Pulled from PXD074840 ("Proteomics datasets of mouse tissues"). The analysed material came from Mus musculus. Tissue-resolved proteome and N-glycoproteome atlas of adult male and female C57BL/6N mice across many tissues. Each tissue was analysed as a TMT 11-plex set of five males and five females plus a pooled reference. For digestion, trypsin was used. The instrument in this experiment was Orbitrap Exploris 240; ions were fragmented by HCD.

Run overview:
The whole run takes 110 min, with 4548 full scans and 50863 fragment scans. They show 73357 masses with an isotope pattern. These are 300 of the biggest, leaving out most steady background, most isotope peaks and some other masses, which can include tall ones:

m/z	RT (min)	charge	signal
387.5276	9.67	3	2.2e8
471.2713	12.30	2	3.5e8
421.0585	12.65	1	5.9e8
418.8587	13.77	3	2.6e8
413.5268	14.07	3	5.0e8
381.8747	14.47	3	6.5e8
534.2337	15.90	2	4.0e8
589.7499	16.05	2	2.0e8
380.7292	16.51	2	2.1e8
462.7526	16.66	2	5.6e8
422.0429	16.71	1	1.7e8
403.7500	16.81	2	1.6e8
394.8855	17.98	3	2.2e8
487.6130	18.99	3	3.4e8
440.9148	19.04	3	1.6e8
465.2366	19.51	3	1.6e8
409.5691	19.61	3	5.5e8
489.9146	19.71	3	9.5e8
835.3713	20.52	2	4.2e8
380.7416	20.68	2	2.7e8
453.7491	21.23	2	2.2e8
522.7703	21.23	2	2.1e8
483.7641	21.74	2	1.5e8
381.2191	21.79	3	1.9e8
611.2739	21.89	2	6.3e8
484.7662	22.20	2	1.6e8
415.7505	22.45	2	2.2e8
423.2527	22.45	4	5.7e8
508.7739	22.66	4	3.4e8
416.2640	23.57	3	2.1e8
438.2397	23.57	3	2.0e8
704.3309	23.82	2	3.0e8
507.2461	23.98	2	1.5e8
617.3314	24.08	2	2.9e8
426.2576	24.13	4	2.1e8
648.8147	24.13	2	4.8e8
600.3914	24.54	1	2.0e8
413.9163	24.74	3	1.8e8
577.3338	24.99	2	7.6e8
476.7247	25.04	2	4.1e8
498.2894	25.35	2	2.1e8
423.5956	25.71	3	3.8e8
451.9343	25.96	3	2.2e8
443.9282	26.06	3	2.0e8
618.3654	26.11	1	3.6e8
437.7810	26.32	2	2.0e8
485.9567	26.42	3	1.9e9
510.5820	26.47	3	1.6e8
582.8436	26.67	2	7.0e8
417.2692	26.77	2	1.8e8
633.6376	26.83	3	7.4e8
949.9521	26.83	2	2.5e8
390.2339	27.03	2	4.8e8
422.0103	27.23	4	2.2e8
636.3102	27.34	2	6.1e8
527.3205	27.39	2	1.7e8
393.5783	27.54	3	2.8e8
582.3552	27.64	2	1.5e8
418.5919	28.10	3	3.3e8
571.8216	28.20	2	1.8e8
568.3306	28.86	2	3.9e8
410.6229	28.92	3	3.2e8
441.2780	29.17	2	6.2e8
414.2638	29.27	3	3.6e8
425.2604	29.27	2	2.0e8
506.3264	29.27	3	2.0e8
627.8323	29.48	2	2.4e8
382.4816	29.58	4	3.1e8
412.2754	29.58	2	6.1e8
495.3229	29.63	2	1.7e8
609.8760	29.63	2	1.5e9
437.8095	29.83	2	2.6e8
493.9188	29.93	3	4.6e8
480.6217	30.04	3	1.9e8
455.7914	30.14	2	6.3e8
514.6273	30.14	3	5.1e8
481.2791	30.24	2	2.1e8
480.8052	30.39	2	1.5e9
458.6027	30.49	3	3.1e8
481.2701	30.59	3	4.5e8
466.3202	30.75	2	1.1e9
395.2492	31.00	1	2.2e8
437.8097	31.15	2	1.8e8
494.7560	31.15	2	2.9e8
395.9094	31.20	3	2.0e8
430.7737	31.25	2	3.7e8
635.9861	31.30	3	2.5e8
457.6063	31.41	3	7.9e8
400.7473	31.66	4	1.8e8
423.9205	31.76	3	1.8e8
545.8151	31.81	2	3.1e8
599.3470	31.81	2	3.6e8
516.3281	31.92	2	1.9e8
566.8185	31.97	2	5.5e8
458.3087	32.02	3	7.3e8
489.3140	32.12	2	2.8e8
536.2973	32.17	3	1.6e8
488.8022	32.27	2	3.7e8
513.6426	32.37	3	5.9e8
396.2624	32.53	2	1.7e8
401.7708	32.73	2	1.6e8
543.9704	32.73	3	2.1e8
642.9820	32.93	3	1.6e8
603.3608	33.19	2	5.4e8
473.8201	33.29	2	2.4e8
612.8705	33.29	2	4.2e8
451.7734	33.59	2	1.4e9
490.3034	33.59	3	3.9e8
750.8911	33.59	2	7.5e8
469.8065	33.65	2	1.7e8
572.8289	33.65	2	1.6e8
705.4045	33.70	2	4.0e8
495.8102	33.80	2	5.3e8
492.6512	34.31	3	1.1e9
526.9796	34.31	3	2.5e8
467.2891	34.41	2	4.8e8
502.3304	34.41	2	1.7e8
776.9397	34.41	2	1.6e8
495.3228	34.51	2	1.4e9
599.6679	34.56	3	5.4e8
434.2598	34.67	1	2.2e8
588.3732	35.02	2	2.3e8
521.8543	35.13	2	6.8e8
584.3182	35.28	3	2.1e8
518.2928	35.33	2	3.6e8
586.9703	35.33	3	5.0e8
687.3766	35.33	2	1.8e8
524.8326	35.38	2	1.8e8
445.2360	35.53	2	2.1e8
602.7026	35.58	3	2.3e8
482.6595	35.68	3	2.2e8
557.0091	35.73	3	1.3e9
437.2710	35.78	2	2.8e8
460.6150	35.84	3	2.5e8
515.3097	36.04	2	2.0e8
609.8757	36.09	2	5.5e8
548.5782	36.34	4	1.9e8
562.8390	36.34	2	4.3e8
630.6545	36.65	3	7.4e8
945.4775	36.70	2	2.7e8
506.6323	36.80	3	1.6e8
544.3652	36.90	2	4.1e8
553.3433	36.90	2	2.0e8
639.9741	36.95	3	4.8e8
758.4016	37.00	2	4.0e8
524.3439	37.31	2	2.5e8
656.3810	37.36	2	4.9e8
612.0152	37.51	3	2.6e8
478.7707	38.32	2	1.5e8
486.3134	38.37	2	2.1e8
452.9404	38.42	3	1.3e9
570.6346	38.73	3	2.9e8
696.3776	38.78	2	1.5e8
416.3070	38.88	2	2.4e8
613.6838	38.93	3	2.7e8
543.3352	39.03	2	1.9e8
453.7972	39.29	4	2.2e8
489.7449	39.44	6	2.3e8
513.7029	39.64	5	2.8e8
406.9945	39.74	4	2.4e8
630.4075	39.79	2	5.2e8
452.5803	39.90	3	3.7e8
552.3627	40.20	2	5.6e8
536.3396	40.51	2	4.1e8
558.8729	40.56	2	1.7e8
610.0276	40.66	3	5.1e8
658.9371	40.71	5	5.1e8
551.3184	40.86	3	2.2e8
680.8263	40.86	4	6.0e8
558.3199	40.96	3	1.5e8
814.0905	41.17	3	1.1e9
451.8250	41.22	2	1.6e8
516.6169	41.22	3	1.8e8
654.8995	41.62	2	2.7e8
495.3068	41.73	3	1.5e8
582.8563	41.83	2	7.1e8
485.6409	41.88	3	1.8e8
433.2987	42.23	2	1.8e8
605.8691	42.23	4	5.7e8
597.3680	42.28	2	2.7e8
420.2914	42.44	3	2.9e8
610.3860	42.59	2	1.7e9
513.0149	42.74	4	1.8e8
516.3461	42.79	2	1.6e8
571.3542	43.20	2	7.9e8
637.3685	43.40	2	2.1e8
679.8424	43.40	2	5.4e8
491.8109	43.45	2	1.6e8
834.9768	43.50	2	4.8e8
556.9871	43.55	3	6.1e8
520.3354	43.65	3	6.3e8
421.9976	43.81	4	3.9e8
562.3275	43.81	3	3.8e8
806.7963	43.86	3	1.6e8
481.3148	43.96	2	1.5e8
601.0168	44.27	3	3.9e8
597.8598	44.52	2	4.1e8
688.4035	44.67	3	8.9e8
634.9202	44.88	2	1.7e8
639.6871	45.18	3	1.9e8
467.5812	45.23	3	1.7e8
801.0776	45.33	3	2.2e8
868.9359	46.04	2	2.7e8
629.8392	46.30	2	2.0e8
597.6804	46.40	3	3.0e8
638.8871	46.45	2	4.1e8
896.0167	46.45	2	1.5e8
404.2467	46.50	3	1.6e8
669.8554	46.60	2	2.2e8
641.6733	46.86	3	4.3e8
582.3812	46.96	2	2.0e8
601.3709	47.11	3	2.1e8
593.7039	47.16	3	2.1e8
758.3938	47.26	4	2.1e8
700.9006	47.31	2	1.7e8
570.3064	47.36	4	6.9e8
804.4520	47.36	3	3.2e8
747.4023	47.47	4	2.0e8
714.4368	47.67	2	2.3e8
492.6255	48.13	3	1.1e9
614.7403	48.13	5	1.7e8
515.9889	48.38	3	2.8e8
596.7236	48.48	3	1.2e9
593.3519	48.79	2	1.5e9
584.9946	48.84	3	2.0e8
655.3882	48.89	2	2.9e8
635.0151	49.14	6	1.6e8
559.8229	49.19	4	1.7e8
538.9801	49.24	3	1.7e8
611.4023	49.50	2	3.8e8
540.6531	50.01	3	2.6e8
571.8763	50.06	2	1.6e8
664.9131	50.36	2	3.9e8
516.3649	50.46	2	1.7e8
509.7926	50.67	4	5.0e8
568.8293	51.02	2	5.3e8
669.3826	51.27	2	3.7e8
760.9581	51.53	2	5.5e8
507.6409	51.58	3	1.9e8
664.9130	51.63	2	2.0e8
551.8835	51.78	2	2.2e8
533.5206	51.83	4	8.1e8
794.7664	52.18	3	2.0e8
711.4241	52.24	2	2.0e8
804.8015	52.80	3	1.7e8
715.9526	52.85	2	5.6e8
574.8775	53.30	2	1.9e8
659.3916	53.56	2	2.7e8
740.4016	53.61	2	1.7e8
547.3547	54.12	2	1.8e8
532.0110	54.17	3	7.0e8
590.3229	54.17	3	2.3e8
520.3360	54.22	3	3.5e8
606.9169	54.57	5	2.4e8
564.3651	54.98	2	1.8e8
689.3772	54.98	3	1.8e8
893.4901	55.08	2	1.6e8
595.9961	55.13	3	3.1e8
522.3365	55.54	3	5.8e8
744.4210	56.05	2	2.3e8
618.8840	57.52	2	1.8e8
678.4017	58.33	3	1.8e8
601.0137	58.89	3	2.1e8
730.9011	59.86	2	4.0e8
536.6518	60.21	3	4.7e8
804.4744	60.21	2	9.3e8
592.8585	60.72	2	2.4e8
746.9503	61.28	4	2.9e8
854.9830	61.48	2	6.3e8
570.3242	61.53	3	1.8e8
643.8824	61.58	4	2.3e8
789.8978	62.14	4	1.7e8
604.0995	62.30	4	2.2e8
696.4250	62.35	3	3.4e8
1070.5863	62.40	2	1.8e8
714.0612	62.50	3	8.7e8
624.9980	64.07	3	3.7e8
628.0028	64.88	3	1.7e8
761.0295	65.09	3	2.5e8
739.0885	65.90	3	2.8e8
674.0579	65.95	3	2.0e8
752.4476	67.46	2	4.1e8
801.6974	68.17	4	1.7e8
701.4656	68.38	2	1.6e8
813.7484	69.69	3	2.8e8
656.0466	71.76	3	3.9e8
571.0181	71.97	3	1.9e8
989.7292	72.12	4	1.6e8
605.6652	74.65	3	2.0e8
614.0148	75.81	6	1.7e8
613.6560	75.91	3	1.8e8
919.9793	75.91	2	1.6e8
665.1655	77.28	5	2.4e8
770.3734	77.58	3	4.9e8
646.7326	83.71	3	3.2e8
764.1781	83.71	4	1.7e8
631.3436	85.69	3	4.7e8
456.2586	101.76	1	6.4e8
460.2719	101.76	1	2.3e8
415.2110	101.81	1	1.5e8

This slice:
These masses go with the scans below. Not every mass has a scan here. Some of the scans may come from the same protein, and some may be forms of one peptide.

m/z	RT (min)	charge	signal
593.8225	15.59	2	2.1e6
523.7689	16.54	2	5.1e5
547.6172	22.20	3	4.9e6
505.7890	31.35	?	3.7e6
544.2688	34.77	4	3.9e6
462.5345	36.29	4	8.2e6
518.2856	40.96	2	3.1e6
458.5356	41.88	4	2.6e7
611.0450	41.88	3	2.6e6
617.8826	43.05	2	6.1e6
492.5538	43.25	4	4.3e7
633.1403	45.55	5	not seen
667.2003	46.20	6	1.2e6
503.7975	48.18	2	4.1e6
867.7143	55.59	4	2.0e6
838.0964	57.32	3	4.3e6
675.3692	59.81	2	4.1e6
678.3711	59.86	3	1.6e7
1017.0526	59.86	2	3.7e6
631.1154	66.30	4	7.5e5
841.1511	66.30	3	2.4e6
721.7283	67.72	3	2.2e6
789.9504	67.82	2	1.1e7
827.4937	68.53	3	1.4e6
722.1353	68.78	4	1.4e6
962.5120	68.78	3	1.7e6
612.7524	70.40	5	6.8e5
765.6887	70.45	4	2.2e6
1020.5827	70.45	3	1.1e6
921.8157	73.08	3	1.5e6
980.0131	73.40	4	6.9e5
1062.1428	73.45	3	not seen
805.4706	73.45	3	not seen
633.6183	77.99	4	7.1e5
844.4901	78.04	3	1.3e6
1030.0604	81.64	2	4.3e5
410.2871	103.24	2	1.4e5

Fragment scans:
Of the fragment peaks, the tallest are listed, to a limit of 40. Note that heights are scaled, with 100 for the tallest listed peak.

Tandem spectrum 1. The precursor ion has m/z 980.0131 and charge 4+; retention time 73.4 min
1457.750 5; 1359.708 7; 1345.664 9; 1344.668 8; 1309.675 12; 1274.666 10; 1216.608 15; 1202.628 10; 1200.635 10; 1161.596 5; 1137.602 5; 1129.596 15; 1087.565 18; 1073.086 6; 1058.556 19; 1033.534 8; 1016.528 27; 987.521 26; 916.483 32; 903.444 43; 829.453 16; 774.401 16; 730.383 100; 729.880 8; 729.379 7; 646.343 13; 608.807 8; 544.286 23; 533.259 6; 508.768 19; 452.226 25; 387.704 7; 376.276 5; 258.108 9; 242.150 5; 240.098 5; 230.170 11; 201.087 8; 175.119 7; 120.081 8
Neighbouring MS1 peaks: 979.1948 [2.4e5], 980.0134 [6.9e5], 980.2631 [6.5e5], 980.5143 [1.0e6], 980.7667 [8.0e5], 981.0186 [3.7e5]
Suggested sequence: [TMT6plex]-DMGLQELAEQLQTTK[TMT6plex]EESGAVAAAASVPAQSTAR [0.99]
Identified fragments:
mz,ion
175.119,y1
201.087,internal-AE
230.170,intact tag
240.098,internal-QE-H2O
242.150,internal-LQ
258.108,internal-QE
533.259,b3
544.286,y5-H2O
646.343,b4
730.383,y7
774.401,b5
829.453,y8
903.444,b6
916.483,y9
987.521,y10
1016.528,b7
1058.556,y11
1073.086,b15^2
1087.565,b8
1129.596,y12
1137.602,b16^2
1200.635,y13
1216.608,b9
1309.675,b20^2
1344.668,b10
1345.664,b10+i
1457.750,b11

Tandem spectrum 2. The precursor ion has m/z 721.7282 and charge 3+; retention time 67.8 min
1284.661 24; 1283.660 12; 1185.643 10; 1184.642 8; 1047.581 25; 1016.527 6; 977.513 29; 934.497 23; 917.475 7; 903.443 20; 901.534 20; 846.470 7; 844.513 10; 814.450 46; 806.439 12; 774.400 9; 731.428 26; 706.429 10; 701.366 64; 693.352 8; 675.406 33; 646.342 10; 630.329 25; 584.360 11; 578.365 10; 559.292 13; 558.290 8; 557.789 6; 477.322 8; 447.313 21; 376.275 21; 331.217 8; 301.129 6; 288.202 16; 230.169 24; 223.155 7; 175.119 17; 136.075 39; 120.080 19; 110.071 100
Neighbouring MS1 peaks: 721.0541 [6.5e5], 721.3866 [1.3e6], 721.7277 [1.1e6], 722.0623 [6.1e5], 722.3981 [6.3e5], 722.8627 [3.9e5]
Against scan 1, the neutral mass is about 1753.86 Da lighter. Recurring here: that scan's b4, b5, b6 and b7.
Suggested sequence: [TMT6plex]-DMGLQELAEQLQTTK[TMT6plex] [0.90]
Identified fragments:
mz,ion
230.169,intact tag
376.275,y1
477.322,y2
578.365,y3
646.342,b4
706.429,y4
774.400,b5
903.443,b6
1016.527,b7
Likely co-fragmented peptide: [TMT6plex]-EAEAAIYHLQLFEELR, 3+, precursor 721.05. Ions: y1 175.119, y2 288.202, b3 559.292, b4 630.329, y5 693.352, b5 701.366, y6 806.439, b6 814.450, y7 934.497, b7 977.513, y8 1047.581, y9 1184.642

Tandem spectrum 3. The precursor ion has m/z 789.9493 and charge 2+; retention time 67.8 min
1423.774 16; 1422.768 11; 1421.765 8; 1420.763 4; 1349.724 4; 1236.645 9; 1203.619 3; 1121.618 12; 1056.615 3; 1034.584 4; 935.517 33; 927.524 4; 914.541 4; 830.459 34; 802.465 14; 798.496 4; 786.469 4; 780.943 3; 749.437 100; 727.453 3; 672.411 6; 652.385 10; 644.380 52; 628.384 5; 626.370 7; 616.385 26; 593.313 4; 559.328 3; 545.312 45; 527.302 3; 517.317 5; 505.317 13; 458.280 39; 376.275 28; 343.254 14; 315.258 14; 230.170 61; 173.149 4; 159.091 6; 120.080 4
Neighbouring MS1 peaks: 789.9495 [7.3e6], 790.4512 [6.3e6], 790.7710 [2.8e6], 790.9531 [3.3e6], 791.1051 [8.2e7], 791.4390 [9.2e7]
Suggested sequence: [TMT6plex]-IDSVWPFEK[TMT6plex] [0.99]
Identified fragments:
mz,ion
120.080,F immonium
159.091,W immonium
230.170,intact tag
315.258,a1
343.254,b1
376.275,y1
458.280,b2
505.317,y2
517.317,a3
527.302,b3-H2O
545.312,b3
616.385,a4
626.370,b4-H2O
644.380,b4
652.385,y3
749.437,y4
780.943,precursor-H2O^2
802.465,a5
830.459,b5
935.517,y5
1034.584,y6
1121.618,y7
1203.619,b8
1236.645,y8

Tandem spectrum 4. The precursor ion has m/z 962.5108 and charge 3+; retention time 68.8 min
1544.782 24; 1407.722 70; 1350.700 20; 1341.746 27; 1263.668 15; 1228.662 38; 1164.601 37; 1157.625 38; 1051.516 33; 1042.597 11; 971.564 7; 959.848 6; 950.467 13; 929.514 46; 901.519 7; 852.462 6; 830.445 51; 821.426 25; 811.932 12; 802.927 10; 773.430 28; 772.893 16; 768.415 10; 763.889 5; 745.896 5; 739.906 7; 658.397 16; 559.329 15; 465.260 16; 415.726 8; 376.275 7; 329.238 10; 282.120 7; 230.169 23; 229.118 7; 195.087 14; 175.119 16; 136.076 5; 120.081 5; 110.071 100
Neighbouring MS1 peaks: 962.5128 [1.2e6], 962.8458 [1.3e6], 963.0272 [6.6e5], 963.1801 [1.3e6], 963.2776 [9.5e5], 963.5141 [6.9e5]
Suggested sequence: [TMT6plex]-VTEVDGVLDALHGSVLTEGQYQAVR [0.99]
Identified fragments:
mz,ion
110.071,H immonium
136.076,Y immonium
175.119,y1
195.087,internal-HG
229.118,internal-EV
230.169,intact tag
282.120,internal-HGS
329.238,b1
559.329,b3
658.397,b4
739.906,b12^2
763.889,y14-H2O^2
768.415,b13^2
772.893,y14^2
773.430,b5
802.927,b14-H2O^2
811.932,b14^2
821.426,y7
830.445,b6
852.462,b15-H2O^2
901.519,a7
929.514,b7
950.467,y8
1042.597,b8
1051.516,y9
1157.625,b9
1164.601,y10
1228.662,b10
1263.668,y11
1341.746,b11
1350.700,y12
1407.722,y13
1544.782,y14

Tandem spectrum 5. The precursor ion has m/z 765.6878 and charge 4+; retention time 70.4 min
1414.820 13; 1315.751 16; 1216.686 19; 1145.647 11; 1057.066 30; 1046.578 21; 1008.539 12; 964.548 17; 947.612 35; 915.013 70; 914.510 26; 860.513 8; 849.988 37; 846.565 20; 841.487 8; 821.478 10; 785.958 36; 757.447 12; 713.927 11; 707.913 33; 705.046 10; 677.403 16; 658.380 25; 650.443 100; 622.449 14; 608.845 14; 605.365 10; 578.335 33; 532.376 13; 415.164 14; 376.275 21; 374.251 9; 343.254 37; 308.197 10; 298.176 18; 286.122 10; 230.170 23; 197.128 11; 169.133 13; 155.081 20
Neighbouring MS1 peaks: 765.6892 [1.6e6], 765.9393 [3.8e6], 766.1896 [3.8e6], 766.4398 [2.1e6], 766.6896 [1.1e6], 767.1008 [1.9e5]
Suggested sequence: [TMT6plex]-LPPLPVTPGMEGAGVVVAVGEGVGDRK[TMT6plex] [0.99]
Identified fragments:
mz,ion
155.081,internal-PG
169.133,internal-PV-CO
197.128,internal-PV
230.170,intact tag
286.122,internal-PGM
298.176,internal-PVT
308.197,internal-PPL
343.254,b1
376.275,y1
415.164,internal-PGME
532.376,y2
605.365,internal-PPLPVT
608.845,y10^2
622.449,a4
650.443,b4
658.380,y11^2
705.046,y20^3
707.913,y12^2
757.447,y13^2
785.958,y14^2
821.478,y15^2
846.565,b6
849.988,y16^2
860.513,y6
914.510,y17^2
947.612,b7
1008.539,y19^2
1046.578,y8
1057.066,y20^2
1145.647,y9
1216.686,y10
1315.751,y11
1414.820,y12

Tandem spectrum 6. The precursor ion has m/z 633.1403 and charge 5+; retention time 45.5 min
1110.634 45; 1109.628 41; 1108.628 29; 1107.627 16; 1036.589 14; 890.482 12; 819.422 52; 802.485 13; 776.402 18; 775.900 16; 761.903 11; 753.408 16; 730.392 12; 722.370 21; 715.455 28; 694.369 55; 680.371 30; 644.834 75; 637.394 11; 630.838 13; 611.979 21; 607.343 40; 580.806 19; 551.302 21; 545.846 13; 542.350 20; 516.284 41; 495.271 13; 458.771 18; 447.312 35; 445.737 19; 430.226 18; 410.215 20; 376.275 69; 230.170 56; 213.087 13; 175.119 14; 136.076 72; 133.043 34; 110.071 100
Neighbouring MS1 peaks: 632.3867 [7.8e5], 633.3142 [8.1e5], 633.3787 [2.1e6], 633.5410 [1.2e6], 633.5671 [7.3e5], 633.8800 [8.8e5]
Suggested sequence: [TMT6plex]-ENGVTHPIDYHTTDYVDEIK[TMT6plex]K[TMT6plex] [0.60]
Identified fragments:
mz,ion
110.071,H immonium
136.076,Y immonium
230.170,intact tag
376.275,y1
545.846,y5^2
730.392,b5
Likely co-fragmented peptide: [TMT6plex]-SFSPLEK[TMT6plex], 2+, precursor 633.38. Ions: b3 551.302, y4 715.455, y5 802.485, b6 890.482

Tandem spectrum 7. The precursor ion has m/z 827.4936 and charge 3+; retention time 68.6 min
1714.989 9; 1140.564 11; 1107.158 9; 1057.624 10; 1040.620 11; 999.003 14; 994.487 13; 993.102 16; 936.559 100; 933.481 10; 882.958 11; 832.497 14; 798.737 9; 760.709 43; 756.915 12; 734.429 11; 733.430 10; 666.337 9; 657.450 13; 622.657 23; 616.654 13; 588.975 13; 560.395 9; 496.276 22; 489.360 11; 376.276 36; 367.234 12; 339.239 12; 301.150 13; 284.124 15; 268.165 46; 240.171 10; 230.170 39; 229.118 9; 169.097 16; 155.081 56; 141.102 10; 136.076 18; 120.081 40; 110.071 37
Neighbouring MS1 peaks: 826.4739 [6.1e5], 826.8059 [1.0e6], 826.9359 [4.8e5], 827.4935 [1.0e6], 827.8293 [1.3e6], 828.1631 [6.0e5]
Suggested sequence: PGIVELPTLEELK[TMT6plex]VEEVK[TMT6plex] [0.90]
Identified fragments:
mz,ion
155.081,b2
229.118,internal-VE
230.170,intact tag
240.171,a3
268.165,b3
339.239,a4
367.234,b4
376.276,y1
496.276,b5
733.430,y4
832.497,y5
936.559,y12^2
993.102,y13^2
1057.624,y14^2
1107.158,y15^2

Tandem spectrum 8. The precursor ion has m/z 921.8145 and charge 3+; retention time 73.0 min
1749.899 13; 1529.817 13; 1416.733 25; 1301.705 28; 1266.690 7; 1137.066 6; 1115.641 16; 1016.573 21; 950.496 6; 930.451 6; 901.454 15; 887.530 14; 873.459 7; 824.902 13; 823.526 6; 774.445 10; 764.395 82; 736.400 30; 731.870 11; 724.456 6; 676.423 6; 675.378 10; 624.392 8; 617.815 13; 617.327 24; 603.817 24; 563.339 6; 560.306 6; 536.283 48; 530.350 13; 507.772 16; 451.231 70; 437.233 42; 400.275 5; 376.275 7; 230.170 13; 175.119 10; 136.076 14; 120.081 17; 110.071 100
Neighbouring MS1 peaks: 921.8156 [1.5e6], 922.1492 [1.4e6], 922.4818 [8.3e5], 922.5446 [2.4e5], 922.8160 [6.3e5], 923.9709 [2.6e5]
Suggested sequence: [TMT6plex]-AVC[Carbamidomethyl]GFHLGYLDGEVELVNSVVTR [0.99]
Identified fragments:
mz,ion
110.071,H immonium
120.081,F immonium
136.076,Y immonium
175.119,y1
230.170,intact tag
400.275,b2
451.231,b6^2
507.772,b7^2
536.283,b8^2
560.306,b3
617.327,b4
617.815,b9^2
675.378,y6
731.870,b11^2
736.400,a5
764.395,b5
774.445,y7
824.902,b13^2
873.459,a6
887.530,y8
901.454,b6
1016.573,y9
1115.641,y10
1137.066,b19-NH3^2
1301.705,y12
1416.733,y13
1529.817,y14
1749.899,y16

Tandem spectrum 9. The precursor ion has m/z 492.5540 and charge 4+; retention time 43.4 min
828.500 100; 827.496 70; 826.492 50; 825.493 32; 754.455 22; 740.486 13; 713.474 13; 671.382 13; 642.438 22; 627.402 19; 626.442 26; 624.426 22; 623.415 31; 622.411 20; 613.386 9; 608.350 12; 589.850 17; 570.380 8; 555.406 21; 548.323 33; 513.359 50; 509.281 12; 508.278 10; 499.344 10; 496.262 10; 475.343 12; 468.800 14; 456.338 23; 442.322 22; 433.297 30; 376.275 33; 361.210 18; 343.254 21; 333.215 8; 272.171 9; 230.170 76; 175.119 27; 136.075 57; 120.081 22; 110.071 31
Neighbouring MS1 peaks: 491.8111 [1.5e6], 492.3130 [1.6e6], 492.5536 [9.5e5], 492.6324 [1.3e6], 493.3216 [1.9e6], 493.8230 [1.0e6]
Suggested sequence: [TMT6plex]-LVALYNQGHIK[TMT6plex]PR [0.99]
Identified fragments:
mz,ion
110.071,H immonium
136.075,Y immonium
175.119,y1
230.170,intact tag
272.171,y2
343.254,b1
442.322,b2
468.800,y6^2
513.359,b3
589.850,y8^2
626.442,b4
671.382,y9^2

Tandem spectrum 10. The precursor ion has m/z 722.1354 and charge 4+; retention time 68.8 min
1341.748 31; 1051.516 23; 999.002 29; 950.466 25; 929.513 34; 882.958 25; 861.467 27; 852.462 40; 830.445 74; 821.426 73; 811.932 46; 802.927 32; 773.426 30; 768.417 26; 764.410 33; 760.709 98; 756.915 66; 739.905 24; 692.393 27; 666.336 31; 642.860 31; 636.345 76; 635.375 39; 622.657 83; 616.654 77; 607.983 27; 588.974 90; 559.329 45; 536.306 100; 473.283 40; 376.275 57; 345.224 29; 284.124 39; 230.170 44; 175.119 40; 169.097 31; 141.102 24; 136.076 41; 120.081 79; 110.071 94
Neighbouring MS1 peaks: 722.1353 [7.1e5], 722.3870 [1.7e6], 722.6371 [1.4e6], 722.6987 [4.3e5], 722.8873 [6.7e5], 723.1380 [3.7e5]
The same neutral mass as scan 4, at another charge and at about the same time. Shared peaks include that scan's b11, b12^2, b13^2, b14^2, y1, y7, y8 and y9.
Suggested sequence: [TMT6plex]-VTEVDGVLDALHGSVLTEGQYQAVR [0.99]
Identified fragments:
mz,ion
110.071,H immonium
136.076,Y immonium
175.119,y1
230.170,intact tag
345.224,y3
473.283,y4
559.329,b3
636.345,y5
739.905,b12^2
764.410,y6
768.417,b13^2
773.426,b5
802.927,b14-H2O^2
811.932,b14^2
821.426,y7
830.445,b6
852.462,b15-H2O^2
861.467,b15^2
929.513,b7
950.466,y8
1051.516,y9
1341.748,b11

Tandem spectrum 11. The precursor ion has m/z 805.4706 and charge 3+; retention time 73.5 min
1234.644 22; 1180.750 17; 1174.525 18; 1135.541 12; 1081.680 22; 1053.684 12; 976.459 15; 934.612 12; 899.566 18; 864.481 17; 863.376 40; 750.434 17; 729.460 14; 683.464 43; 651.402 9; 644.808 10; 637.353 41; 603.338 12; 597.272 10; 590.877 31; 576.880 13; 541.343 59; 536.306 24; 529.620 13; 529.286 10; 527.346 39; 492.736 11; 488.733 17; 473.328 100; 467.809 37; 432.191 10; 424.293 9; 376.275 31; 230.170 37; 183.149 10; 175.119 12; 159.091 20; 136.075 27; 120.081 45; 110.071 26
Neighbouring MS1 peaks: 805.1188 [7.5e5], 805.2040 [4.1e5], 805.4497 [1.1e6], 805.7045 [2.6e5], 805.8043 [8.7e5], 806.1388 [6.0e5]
Suggested sequence: [TMT6plex]-K[TMT6plex]LFSFVPSWNLTC[Carbamidomethyl]K[TMT6plex] [0.99]
Identified fragments:
mz,ion
120.081,F immonium
159.091,W immonium
230.170,intact tag
376.275,y1
424.293,b3^2
467.809,b4^2
536.306,y2
541.343,b5^2
590.877,b6^2
637.353,y3
750.434,y4
864.481,y5
934.612,b4
1053.684,a5
1081.680,b5
1180.750,b6
1234.644,y8

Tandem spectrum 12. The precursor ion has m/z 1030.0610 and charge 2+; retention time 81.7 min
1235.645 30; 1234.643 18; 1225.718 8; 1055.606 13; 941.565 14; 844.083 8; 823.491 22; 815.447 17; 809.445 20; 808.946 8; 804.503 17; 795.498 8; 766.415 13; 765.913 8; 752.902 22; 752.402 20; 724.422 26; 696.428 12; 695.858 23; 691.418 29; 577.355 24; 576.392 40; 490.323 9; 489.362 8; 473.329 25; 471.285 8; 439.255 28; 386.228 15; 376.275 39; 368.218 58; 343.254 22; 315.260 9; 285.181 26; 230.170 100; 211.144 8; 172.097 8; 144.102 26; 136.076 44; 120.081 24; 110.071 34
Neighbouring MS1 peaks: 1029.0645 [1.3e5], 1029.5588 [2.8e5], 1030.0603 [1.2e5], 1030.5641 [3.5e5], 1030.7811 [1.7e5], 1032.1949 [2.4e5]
Suggested sequence: [TMT6plex]-LFSFVPSWN[Deamidated]LTC[Carbamidomethyl]K[TMT6plex] isolated at M+1 [0.85]
Identified fragments:
mz,ion
120.081,F immonium
230.170,intact tag
315.260,a1
343.254,b1
376.275,y1
490.323,b2
577.355,b3
696.428,a4
724.422,b4
795.498,a5
823.491,b5

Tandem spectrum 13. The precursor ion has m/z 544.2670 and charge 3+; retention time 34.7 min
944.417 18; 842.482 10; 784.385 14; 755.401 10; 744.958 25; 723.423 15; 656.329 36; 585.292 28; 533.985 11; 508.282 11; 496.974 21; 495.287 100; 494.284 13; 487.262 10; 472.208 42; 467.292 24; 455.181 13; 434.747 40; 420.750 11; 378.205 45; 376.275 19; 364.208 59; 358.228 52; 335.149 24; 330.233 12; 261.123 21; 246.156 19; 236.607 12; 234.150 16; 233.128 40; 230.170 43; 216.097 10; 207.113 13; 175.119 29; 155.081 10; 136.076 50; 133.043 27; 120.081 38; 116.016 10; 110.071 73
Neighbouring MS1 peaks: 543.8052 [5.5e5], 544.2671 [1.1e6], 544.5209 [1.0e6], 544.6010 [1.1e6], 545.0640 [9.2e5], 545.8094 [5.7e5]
Suggested sequence: [TMT6plex]-EVDAAEMHAIC[Carbamidomethyl]R [0.65]
Identified fragments:
mz,ion
110.071,H immonium
133.043,C(cam) immonium
175.119,y1
230.170,intact tag
335.149,y2
656.329,y5
Likely co-fragmented peptide: [TMT6plex]-QHPYLFSQC[Carbamidomethyl]QAIHC[Carbamidomethyl]R, 4+, precursor 544.27. Ions: y3 472.208, b2 495.287, y4 585.292, b4 755.401, y6 784.385, y7 944.417

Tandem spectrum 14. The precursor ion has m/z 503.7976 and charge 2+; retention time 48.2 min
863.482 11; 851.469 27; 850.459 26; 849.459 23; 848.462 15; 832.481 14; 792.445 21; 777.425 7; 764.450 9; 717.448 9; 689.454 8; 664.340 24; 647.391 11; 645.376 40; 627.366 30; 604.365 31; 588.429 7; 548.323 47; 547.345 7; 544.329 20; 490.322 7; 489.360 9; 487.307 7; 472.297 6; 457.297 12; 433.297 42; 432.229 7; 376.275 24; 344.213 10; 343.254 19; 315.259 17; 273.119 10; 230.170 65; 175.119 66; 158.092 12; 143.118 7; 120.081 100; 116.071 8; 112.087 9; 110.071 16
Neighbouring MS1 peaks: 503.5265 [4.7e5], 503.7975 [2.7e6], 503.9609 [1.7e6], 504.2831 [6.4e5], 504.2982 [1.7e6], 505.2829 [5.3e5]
Suggested sequence: [TMT6plex]-IFGGLDR [0.99]
Identified fragments:
mz,ion
112.087,R-NH3 immonium
120.081,F immonium
158.092,y1-NH3
175.119,y1
230.170,intact tag
273.119,y2-NH3
315.259,a1
343.254,b1
490.322,b2
547.345,b3
604.365,b4
664.340,y6
689.454,a5
717.448,b5
832.481,b6

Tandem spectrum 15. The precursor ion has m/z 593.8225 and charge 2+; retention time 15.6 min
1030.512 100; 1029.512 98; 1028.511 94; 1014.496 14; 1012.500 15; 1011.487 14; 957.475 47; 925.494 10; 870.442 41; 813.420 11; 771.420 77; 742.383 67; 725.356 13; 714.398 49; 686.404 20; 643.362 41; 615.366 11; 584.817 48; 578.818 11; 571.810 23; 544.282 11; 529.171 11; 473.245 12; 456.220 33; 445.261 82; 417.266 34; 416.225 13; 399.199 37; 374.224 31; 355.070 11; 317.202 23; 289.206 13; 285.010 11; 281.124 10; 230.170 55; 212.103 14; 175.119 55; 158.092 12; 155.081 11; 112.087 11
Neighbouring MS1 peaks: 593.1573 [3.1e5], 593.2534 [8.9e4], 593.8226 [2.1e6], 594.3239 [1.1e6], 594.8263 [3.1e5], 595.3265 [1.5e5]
Suggested sequence: [TMT6plex]-SGAPTAGPGSR [0.99]
Identified fragments:
mz,ion
112.087,R-NH3 immonium
155.081,internal-GP
158.092,y1-NH3
175.119,y1
212.103,internal-GPG
230.170,intact tag
289.206,a1
317.202,b1
374.224,b2
399.199,y4-NH3
416.225,y4
417.266,a3
445.261,b3
456.220,y5-NH3
473.245,y5
544.282,y6
584.817,precursor-H2O^2
615.366,a5
643.362,b5
686.404,a6
714.398,b6
725.356,y8-NH3
742.383,y8
771.420,b7
813.420,y9
870.442,y10
925.494,b9

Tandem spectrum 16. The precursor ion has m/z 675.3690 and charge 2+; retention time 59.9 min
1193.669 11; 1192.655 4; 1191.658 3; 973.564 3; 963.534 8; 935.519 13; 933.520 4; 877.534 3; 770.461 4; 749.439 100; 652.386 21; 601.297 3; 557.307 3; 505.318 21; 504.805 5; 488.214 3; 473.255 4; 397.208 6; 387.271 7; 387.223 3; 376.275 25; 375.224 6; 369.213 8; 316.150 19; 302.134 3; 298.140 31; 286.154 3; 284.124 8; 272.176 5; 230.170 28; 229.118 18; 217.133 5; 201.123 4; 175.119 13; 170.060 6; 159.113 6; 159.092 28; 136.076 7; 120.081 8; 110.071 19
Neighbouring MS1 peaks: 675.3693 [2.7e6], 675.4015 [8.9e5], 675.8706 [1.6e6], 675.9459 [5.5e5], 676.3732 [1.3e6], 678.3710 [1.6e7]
Against scan 3, this peptide measures about 229.16 Da lighter. Shared peaks include scan 3's y1, y2, y3, y4 and y5. Moved by the same mass: that scan's b2 to 229.118, b3 to 316.150, b5 to 601.297.
Suggested sequence: IDSVWPFEK[TMT6plex] [0.99]
Identified fragments:
mz,ion
120.081,F immonium
159.092,W immonium
201.123,a2
229.118,b2
230.170,intact tag
284.124,internal-DSV-H2O
286.154,internal-VW
298.140,b3-H2O
302.134,internal-DSV
316.150,b3
375.224,y4^2
376.275,y1
397.208,b4-H2O
488.214,internal-DSVW
505.318,y2
601.297,b5
652.386,y3
749.439,y4
935.519,y5

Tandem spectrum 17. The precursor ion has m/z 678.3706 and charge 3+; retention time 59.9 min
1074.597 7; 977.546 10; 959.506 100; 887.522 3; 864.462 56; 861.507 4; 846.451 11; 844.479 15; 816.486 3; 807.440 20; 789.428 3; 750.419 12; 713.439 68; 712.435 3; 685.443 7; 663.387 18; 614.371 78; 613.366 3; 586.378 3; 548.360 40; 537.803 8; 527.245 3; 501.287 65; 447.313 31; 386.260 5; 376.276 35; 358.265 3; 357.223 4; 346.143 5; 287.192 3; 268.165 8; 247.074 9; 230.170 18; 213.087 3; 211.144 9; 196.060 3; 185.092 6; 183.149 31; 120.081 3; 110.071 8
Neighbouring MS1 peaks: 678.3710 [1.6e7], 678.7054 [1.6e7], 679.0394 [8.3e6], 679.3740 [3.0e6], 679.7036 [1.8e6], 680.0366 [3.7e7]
Suggested sequence: [TMT6plex]-GVDIVMDPLGGSDTAK[TMT6plex] [0.99]
Identified fragments:
mz,ion
183.149,internal-PL-CO
185.092,internal-DP-CO
211.144,internal-PL
213.087,internal-DP
230.170,intact tag
247.074,internal-MD
268.165,internal-PLG
287.192,b1
346.143,internal-VMD
358.265,a2
376.276,y1
386.260,b2
447.313,y2
501.287,b3
527.245,internal-PLGGSD
537.803,y9^2
548.360,y3
586.378,a4
614.371,b4
663.387,y4
685.443,a5
713.439,b5
750.419,y5
789.428,y6-H2O
807.440,y6
816.486,a6
844.479,b6
846.451,y7-H2O
864.462,y7
959.506,b7
977.546,y8
1074.597,y9

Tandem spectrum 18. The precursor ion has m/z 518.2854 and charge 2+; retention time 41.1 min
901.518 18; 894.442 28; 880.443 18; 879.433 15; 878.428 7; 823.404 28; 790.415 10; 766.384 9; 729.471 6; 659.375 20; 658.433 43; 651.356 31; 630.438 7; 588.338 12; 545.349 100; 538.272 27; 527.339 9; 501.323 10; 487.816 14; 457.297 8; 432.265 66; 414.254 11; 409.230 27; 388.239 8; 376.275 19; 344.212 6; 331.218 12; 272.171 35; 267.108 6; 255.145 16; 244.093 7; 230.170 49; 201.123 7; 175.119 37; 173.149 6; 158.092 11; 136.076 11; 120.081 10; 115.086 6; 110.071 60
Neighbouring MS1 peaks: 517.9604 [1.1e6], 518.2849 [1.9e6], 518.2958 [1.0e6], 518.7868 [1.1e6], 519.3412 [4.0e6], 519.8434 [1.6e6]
Suggested sequence: [TMT6plex]-NLMAMAR [0.90]
Identified fragments:
mz,ion
158.092,y1-NH3
175.119,y1
230.170,intact tag
344.212,b1
457.297,b2
588.338,b3
659.375,b4
790.415,b5

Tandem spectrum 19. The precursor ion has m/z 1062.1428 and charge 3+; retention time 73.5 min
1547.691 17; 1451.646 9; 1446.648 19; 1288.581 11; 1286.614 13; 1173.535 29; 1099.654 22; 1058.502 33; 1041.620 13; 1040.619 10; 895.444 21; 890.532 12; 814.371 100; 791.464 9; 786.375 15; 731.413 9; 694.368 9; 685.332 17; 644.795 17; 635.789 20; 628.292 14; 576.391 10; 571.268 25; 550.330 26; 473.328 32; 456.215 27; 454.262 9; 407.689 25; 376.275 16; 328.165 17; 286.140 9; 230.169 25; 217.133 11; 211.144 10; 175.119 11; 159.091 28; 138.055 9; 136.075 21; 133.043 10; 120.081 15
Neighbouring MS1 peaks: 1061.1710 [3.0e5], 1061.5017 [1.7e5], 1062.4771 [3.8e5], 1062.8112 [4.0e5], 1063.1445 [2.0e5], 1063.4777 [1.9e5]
Suggested sequence: [TMT6plex]-SHC[Carbamidomethyl]AEPFTEYWTC[Carbamidomethyl]LDYSNMQLFR [0.99]
Identified fragments:
mz,ion
120.081,F immonium
133.043,C(cam) immonium
136.075,Y immonium
159.091,W immonium
175.119,y1
230.169,intact tag
407.689,b5^2
454.262,b2
456.215,b6^2
571.268,b8-H2O^2
635.789,b9-H2O^2
644.795,b9^2
685.332,b4
694.368,y5
786.375,a5
814.371,b5
895.444,y7
1058.502,b7
1173.535,y9
1286.614,y10
1288.581,b9
1446.648,y11
1451.646,b10
1547.691,y12

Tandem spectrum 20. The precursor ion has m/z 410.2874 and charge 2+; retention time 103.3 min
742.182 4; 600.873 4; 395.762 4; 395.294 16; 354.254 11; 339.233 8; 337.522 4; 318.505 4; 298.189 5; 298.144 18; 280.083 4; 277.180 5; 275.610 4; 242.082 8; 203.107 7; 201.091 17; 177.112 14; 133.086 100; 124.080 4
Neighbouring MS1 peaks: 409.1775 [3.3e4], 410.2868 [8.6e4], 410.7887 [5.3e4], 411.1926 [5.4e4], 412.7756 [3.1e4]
Suggested sequence: unknown

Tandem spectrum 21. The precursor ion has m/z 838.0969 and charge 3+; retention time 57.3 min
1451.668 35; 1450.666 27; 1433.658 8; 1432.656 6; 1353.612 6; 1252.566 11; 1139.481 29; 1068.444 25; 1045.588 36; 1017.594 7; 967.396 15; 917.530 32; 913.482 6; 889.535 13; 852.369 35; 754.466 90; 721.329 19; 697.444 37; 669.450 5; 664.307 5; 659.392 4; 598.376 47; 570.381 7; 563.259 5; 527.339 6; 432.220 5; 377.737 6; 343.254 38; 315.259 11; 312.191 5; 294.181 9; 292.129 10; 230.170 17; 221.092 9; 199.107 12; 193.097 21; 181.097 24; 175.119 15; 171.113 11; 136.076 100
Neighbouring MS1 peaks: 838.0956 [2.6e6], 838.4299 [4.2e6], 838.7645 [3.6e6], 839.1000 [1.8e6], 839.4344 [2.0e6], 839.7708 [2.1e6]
Suggested sequence: no reliable match

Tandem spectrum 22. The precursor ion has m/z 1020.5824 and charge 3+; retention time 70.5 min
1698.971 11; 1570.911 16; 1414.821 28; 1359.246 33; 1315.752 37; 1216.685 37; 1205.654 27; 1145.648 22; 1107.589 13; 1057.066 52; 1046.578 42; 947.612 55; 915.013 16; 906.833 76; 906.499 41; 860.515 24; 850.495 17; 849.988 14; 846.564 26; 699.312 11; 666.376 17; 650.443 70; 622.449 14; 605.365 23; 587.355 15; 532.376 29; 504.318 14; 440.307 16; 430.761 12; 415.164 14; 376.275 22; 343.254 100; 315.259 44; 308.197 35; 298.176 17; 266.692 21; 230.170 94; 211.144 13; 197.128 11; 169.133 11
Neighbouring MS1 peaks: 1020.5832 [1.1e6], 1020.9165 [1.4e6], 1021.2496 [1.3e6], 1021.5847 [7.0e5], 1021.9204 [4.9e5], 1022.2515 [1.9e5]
Same neutral mass as scan 5, in a different charge state and at about the same time. Recurring here: scan 5's y6, y8, y9, y10, y11, y12, y16^2 and y20^2.
Suggested sequence: [TMT6plex]-LPPLPVTPGMEGAGVVVAVGEGVGDRK[TMT6plex] [0.99]
Identified fragments:
mz,ion
169.133,internal-PV-CO
197.128,internal-PV
211.144,internal-PL
230.170,intact tag
266.692,y2^2
298.176,internal-PVT
308.197,internal-PPL
315.259,a1
343.254,b1
376.275,y1
415.164,internal-PGME
430.761,y6^2
440.307,b2
504.318,internal-PPLPV
532.376,y2
605.365,internal-PPLPVT
622.449,a4
650.443,b4
846.564,b6
849.988,y16^2
850.495,y16^2+i
860.515,y6
906.499,y26^3
906.833,y26^3+i
947.612,b7
1046.578,y8
1057.066,y20^2
1107.589,y21^2
1145.648,y9
1205.654,y23^2
1216.685,y10
1315.752,y11
1359.246,y26^2
1414.821,y12
1570.911,y14
1698.971,y16

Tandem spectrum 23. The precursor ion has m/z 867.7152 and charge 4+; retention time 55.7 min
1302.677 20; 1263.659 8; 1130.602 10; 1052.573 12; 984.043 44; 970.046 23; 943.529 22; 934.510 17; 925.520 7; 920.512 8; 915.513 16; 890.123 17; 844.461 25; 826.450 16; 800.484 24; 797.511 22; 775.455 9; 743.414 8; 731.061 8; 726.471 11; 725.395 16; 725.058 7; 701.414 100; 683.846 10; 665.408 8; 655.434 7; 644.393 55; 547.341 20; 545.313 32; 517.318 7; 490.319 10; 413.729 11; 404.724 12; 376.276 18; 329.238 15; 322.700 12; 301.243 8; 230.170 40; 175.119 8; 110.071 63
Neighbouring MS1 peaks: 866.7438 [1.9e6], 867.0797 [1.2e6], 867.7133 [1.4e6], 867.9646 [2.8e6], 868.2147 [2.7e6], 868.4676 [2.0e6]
Suggested sequence: [TMT6plex]-VSEPTTVPFDVRPGGVVHSFSQDVGPGNK[TMT6plex] [0.99]
Identified fragments:
mz,ion
110.071,H immonium
230.170,intact tag
301.243,a1
322.700,y4^2
329.238,b1
376.276,y1
490.319,y2
517.318,a3
545.313,b3
547.341,y3
644.393,y4
701.414,y5
731.061,b19^3
743.414,b5
800.484,y6
826.450,b6-H2O
844.461,b6
890.123,b23^3
915.513,y7
925.520,b7-H2O
934.510,b16^2
943.529,b7
984.043,b17^2
1052.573,b18^2
1130.602,y9
1302.677,b10

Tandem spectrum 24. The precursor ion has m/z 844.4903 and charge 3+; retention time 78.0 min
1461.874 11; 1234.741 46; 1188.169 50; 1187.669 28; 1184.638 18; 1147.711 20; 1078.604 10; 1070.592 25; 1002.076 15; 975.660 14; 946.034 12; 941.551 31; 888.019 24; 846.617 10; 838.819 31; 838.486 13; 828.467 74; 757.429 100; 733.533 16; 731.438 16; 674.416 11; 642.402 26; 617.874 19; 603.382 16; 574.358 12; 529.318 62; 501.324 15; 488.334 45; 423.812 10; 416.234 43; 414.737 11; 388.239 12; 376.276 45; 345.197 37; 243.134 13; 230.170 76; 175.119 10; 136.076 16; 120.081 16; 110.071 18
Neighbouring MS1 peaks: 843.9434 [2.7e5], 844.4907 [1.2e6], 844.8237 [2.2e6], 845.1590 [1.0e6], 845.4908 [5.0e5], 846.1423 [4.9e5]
Suggested sequence: [TMT6plex]-DAILDALENLSGDELK[TMT6plex]K[TMT6plex] [0.99]
Identified fragments:
mz,ion
230.170,intact tag
243.134,internal-LE
345.197,b1
376.276,y1
388.239,a2
416.234,b2
423.812,y3^2
488.334,y4^2
501.324,a3
529.318,b3
574.358,y6^2
617.874,y7^2
642.402,b4
674.416,y8^2
731.438,y9^2
733.533,y2
757.429,b5
828.467,b6
838.486,precursor-H2O^3
838.819,precursor-NH3^3
846.617,y3
888.019,y12^2
941.551,b7
975.660,y4
1002.076,y14^2
1070.592,b8
1078.604,b16^2
1147.711,y6
1184.638,b9
1234.741,y7
1461.874,y9

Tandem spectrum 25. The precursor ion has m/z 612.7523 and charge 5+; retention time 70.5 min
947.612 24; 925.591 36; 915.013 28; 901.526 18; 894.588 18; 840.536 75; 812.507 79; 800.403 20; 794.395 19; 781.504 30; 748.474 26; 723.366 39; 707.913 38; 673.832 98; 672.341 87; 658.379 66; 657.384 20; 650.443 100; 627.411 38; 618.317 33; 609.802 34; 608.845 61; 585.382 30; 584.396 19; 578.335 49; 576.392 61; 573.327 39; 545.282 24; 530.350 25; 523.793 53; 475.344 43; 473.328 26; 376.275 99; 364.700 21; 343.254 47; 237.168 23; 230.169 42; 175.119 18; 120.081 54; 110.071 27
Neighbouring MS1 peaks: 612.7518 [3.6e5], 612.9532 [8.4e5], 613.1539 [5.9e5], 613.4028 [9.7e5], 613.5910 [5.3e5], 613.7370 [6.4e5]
Same neutral mass as scan 22, at another charge and at about the same time. Shared peaks include scan 22's b1, b4, b7 and y1.
Suggested sequence: [TMT6plex]-LPPLPVTPGMEGAGVVVAVGEGVGDRK[TMT6plex] [0.90]
Identified fragments:
mz,ion
230.169,intact tag
343.254,b1
376.275,y1
523.793,y8^2
573.327,y9^2
608.845,y10^2
650.443,b4
658.379,y11^2
707.913,y12^2
947.612,b7

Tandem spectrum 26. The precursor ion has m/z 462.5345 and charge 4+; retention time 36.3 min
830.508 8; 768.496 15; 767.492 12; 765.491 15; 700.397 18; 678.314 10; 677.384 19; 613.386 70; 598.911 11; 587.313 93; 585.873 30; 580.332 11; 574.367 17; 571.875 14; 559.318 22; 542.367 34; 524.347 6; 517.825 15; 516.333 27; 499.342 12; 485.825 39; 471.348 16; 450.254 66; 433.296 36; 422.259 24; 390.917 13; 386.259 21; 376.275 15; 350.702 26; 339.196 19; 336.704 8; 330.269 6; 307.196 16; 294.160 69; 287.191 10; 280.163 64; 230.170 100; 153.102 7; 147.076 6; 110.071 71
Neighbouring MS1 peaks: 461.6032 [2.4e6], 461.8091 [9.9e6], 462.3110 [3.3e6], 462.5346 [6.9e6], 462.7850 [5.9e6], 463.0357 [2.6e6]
Suggested sequence: [TMT6plex]-GYHLLK[TMT6plex]PM[Oxidation]GK[TMT6plex] [0.99]
Identified fragments:
mz,ion
110.071,H immonium
230.170,intact tag
287.191,b1
294.160,b3^2
307.196,y4-CH4SO^2
339.196,y4^2
350.702,b4^2
376.275,y1
390.917,b6^3
422.259,a2
433.296,y2
450.254,b2
471.348,internal-LK[TMT6plex]
485.825,y5-CH4SO^2
516.333,y3-CH4SO
517.825,y5^2
542.367,y6-CH4SO^2
559.318,a3
574.367,y6^2
580.332,y3
585.873,b6^2
587.313,b3
613.386,y4-CH4SO
677.384,y4
700.397,b4

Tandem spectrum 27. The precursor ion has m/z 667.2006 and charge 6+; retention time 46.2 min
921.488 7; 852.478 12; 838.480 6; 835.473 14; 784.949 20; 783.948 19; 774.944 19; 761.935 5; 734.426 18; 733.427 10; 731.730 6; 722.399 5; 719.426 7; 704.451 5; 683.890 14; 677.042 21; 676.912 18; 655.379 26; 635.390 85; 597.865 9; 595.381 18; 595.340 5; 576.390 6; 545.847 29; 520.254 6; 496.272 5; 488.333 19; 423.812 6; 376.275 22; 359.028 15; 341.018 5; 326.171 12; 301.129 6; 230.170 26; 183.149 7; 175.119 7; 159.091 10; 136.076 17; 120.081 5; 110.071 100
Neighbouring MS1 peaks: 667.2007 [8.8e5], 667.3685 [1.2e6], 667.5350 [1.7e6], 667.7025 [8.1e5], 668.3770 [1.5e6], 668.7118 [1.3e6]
Suggested sequence: [TMT6plex]-HEVLK[TMT6plex]EN[Deamidated]GVTHPIDYHTTDYVDEIK[TMT6plex]K[TMT6plex] [0.98]
Identified fragments:
mz,ion
110.071,H immonium
136.076,Y immonium
230.170,intact tag
301.129,internal-YH
326.171,internal-PID
376.275,y1
423.812,y3^2
488.333,y4^2
496.272,b2
545.847,y5^2
595.340,b3
595.381,y6^2
597.865,b6^2
655.379,b7^2
676.912,y7^2
677.042,b14^3
683.890,b8^2
733.427,b9^2
734.426,y8^2
774.944,b10-H2O^2
783.948,b10^2
784.949,y9^2
835.473,y10^2
852.478,b11^2

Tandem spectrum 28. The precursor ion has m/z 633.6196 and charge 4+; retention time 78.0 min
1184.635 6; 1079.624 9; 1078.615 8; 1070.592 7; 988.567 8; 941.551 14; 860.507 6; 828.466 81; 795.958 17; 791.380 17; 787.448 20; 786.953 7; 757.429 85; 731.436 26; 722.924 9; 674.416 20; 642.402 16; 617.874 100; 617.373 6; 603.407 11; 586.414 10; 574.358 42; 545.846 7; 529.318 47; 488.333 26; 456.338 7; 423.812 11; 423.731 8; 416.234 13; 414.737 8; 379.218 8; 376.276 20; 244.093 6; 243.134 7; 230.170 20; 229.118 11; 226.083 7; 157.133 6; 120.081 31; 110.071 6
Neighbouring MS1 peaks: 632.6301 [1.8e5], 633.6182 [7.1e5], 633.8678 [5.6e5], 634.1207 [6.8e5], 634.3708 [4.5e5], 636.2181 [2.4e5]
Same neutral mass as scan 24, at another charge and at about the same time. Shared peaks include scan 24's b9, y1, y3^2, y4^2, y6^2, y7^2, y8^2 and y9^2.
Suggested sequence: [TMT6plex]-DAILDALENLSGDELK[TMT6plex]K[TMT6plex] [0.99]
Identified fragments:
mz,ion
226.083,internal-EN-H2O
229.118,internal-LD
230.170,intact tag
243.134,internal-LE
244.093,internal-EN
376.276,y1
416.234,b2
423.812,y3^2
488.333,y4^2
529.318,b3
545.846,y5^2
574.358,y6^2
617.874,y7^2
642.402,b4
674.416,y8^2
722.924,y9-NH3^2
731.436,y9^2
757.429,b5
786.953,y10-H2O^2
787.448,y10-NH3^2
795.958,y10^2
828.466,b6
941.551,b7
1070.592,b8
1184.635,b9

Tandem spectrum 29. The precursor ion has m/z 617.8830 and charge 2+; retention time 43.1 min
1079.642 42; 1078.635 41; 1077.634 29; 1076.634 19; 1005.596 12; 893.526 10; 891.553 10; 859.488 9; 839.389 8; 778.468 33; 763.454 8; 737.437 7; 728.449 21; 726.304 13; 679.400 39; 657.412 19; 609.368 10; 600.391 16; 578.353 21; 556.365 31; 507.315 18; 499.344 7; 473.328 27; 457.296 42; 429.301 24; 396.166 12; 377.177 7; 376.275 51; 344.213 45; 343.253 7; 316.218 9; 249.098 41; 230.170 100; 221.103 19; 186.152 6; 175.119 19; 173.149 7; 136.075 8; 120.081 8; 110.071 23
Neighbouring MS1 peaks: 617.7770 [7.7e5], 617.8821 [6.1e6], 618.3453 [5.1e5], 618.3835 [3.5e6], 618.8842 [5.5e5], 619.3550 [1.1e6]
Suggested sequence: [TMT6plex]-NIVTAMK[TMT6plex] [0.99]
Identified fragments:
mz,ion
230.170,intact tag
316.218,a1
344.213,b1
376.275,y1
429.301,a2
457.296,b2
507.315,y2
556.365,b3
578.353,y3
609.368,precursor-NH3^2
657.412,b4
679.400,y4
728.449,b5
778.468,y5
859.488,b6
891.553,y6

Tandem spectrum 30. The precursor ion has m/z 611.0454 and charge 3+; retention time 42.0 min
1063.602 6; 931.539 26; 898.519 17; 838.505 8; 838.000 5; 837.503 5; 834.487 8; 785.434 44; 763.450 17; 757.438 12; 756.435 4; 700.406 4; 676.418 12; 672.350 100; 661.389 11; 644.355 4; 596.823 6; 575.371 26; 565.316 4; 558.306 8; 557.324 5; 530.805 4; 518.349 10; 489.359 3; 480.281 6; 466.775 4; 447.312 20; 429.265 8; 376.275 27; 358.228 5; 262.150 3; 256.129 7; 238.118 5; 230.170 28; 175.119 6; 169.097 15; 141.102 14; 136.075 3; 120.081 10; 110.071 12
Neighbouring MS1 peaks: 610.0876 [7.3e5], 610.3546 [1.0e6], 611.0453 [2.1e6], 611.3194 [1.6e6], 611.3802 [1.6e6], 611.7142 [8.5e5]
Against scan 26, this peptide measures about 15.99 Da lighter. Recurring here: scan 26's b4 and y1. Shifted by that mass: scan 26's y4 to 661.389.
Suggested sequence: [TMT6plex]-GYHLLK[TMT6plex]PMGK[TMT6plex] [0.90]
Identified fragments:
mz,ion
110.071,H immonium
136.075,Y immonium
230.170,intact tag
376.275,y1
644.355,y4-NH3
661.389,y4
700.406,b4

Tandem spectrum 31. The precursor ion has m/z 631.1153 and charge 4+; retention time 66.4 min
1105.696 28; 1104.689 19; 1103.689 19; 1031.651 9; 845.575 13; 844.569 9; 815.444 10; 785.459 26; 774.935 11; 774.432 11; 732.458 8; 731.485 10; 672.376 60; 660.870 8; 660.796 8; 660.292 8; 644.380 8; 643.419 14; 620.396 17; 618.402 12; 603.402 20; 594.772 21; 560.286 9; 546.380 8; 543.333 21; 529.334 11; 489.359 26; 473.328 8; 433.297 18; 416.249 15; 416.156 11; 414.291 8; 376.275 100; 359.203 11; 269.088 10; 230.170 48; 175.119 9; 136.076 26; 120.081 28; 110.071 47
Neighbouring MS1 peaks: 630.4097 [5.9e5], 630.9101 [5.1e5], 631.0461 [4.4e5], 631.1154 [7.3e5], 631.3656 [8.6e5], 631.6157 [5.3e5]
Suggested sequence: [TMT6plex]-LAEELPSLTHLNLSGNNLK[TMT6plex] [0.99]
Identified fragments:
mz,ion
110.071,H immonium
230.170,intact tag
376.275,y1
414.291,b2
489.359,y2
543.333,b3
603.402,y3
644.380,a4
660.870,b10^2
672.376,b4
774.432,b12^2
774.935,b12^2+i
785.459,b5

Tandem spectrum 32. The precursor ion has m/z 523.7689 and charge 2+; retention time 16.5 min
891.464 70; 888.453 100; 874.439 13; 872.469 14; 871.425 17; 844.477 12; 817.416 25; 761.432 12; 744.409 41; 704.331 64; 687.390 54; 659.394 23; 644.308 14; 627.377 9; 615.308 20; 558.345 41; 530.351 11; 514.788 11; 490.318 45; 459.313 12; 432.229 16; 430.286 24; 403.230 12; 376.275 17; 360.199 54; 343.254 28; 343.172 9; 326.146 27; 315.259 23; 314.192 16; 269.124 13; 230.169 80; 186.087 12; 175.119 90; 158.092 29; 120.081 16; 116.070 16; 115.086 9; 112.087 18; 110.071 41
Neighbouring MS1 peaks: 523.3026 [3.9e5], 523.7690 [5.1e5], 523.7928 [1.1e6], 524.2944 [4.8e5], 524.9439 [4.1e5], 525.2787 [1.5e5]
Suggested sequence: no peptide assigned

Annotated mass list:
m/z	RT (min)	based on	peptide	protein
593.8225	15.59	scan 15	[TMT6plex]-SGAPTAGPGSR	Cct4
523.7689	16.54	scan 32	no label	-
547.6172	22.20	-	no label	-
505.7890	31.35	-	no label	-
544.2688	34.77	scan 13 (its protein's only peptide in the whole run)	[TMT6plex]-EVDAAEMHAIC[Carbamidomethyl]R (uncertain)	Sod3, if the peptide is right (rests on one peptide)
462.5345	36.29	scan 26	[TMT6plex]-GYHLLK[TMT6plex]PM[Oxidation]GK[TMT6plex]	Vat1
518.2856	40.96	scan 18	[TMT6plex]-NLMAMAR	Vat1
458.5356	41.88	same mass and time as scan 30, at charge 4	[TMT6plex]-GYHLLK[TMT6plex]PMGK[TMT6plex]	Vat1
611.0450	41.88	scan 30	[TMT6plex]-GYHLLK[TMT6plex]PMGK[TMT6plex]	Vat1
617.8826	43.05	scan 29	[TMT6plex]-NIVTAMK[TMT6plex]	Blvrb
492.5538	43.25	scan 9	[TMT6plex]-LVALYNQGHIK[TMT6plex]PR	Vat1
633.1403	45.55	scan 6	[TMT6plex]-ENGVTHPIDYHTTDYVDEIK[TMT6plex]K[TMT6plex] (uncertain)	Vat1, if the peptide is right
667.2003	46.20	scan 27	[TMT6plex]-HEVLK[TMT6plex]EN[Deamidated]GVTHPIDYHTTDYVDEIK[TMT6plex]K[TMT6plex]	Vat1
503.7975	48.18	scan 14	[TMT6plex]-IFGGLDR	Anp32b
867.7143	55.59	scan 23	[TMT6plex]-VSEPTTVPFDVRPGGVVHSFSQDVGPGNK[TMT6plex]	Mydgf
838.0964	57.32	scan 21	no label	-
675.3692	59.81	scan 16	IDSVWPFEK[TMT6plex]	Vat1
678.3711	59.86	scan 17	[TMT6plex]-GVDIVMDPLGGSDTAK[TMT6plex]	Vat1
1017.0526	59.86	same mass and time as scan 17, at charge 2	[TMT6plex]-GVDIVMDPLGGSDTAK[TMT6plex]	Vat1
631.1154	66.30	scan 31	[TMT6plex]-LAEELPSLTHLNLSGNNLK[TMT6plex]	Anp32b
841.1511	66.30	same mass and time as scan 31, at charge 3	[TMT6plex]-LAEELPSLTHLNLSGNNLK[TMT6plex]	Anp32b
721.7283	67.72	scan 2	[TMT6plex]-DMGLQELAEQLQTTK[TMT6plex]	Pycard
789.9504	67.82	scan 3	[TMT6plex]-IDSVWPFEK[TMT6plex]	Vat1
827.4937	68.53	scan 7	PGIVELPTLEELK[TMT6plex]VEEVK[TMT6plex]	Ndufa8
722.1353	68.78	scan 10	[TMT6plex]-VTEVDGVLDALHGSVLTEGQYQAVR	Pycard
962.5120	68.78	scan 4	[TMT6plex]-VTEVDGVLDALHGSVLTEGQYQAVR	Pycard
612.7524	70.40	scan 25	[TMT6plex]-LPPLPVTPGMEGAGVVVAVGEGVGDRK[TMT6plex]	Vat1
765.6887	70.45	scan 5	[TMT6plex]-LPPLPVTPGMEGAGVVVAVGEGVGDRK[TMT6plex]	Vat1
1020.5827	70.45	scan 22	[TMT6plex]-LPPLPVTPGMEGAGVVVAVGEGVGDRK[TMT6plex]	Vat1
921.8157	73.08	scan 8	[TMT6plex]-AVC[Carbamidomethyl]GFHLGYLDGEVELVNSVVTR	Vat1
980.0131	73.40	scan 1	[TMT6plex]-DMGLQELAEQLQTTK[TMT6plex]EESGAVAAAASVPAQSTAR	Pycard
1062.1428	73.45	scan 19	[TMT6plex]-SHC[Carbamidomethyl]AEPFTEYWTC[Carbamidomethyl]LDYSNMQLFR	Ndufa8
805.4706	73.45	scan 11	[TMT6plex]-K[TMT6plex]LFSFVPSWNLTC[Carbamidomethyl]K[TMT6plex]	Pycard
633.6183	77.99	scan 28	[TMT6plex]-DAILDALENLSGDELK[TMT6plex]K[TMT6plex]	Pycard
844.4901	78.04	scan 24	[TMT6plex]-DAILDALENLSGDELK[TMT6plex]K[TMT6plex]	Pycard
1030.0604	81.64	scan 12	[TMT6plex]-LFSFVPSWN[Deamidated]LTC[Carbamidomethyl]K[TMT6plex] isolated at M+1	Pycard
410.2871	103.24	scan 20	no label	-

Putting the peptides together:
- Scans 1, 2, 4, 10, 11, 12, 24 and 28: 6 peptides of Apoptosis-associated speck-like protein containing a CARD (Pycard, Q9EPB4). These scans cover residues 6-22, 75-108, 124-148 and 159-172 of its 193 residues.
- Scans 3, 5, 8, 9, 16, 17, 18, 22, 25, 26, 27 and 30: 8 peptides of Synaptic vesicle membrane protein VAT-1 homolog (Vat1, Q62465). These scans cover residues 116-142, 239-264, 269-294, 310-316 and 335-379 of its 406 residues. Scan 6 may belong here too.
- Scans 7 and 19: 2 peptides of NADH dehydrogenase [ubiquinone] 1 alpha subcomplex subunit 8 (Ndufa8, Q9DCJ5). These scans cover residues 2-19 and 76-98 of its 172 residues.
- Scans 14 and 31: 2 peptides of Acidic leucine-rich nuclear phosphoprotein 32 family member B (Anp32b, Q9EST5). These scans cover residues 76-101 of its 272 residues.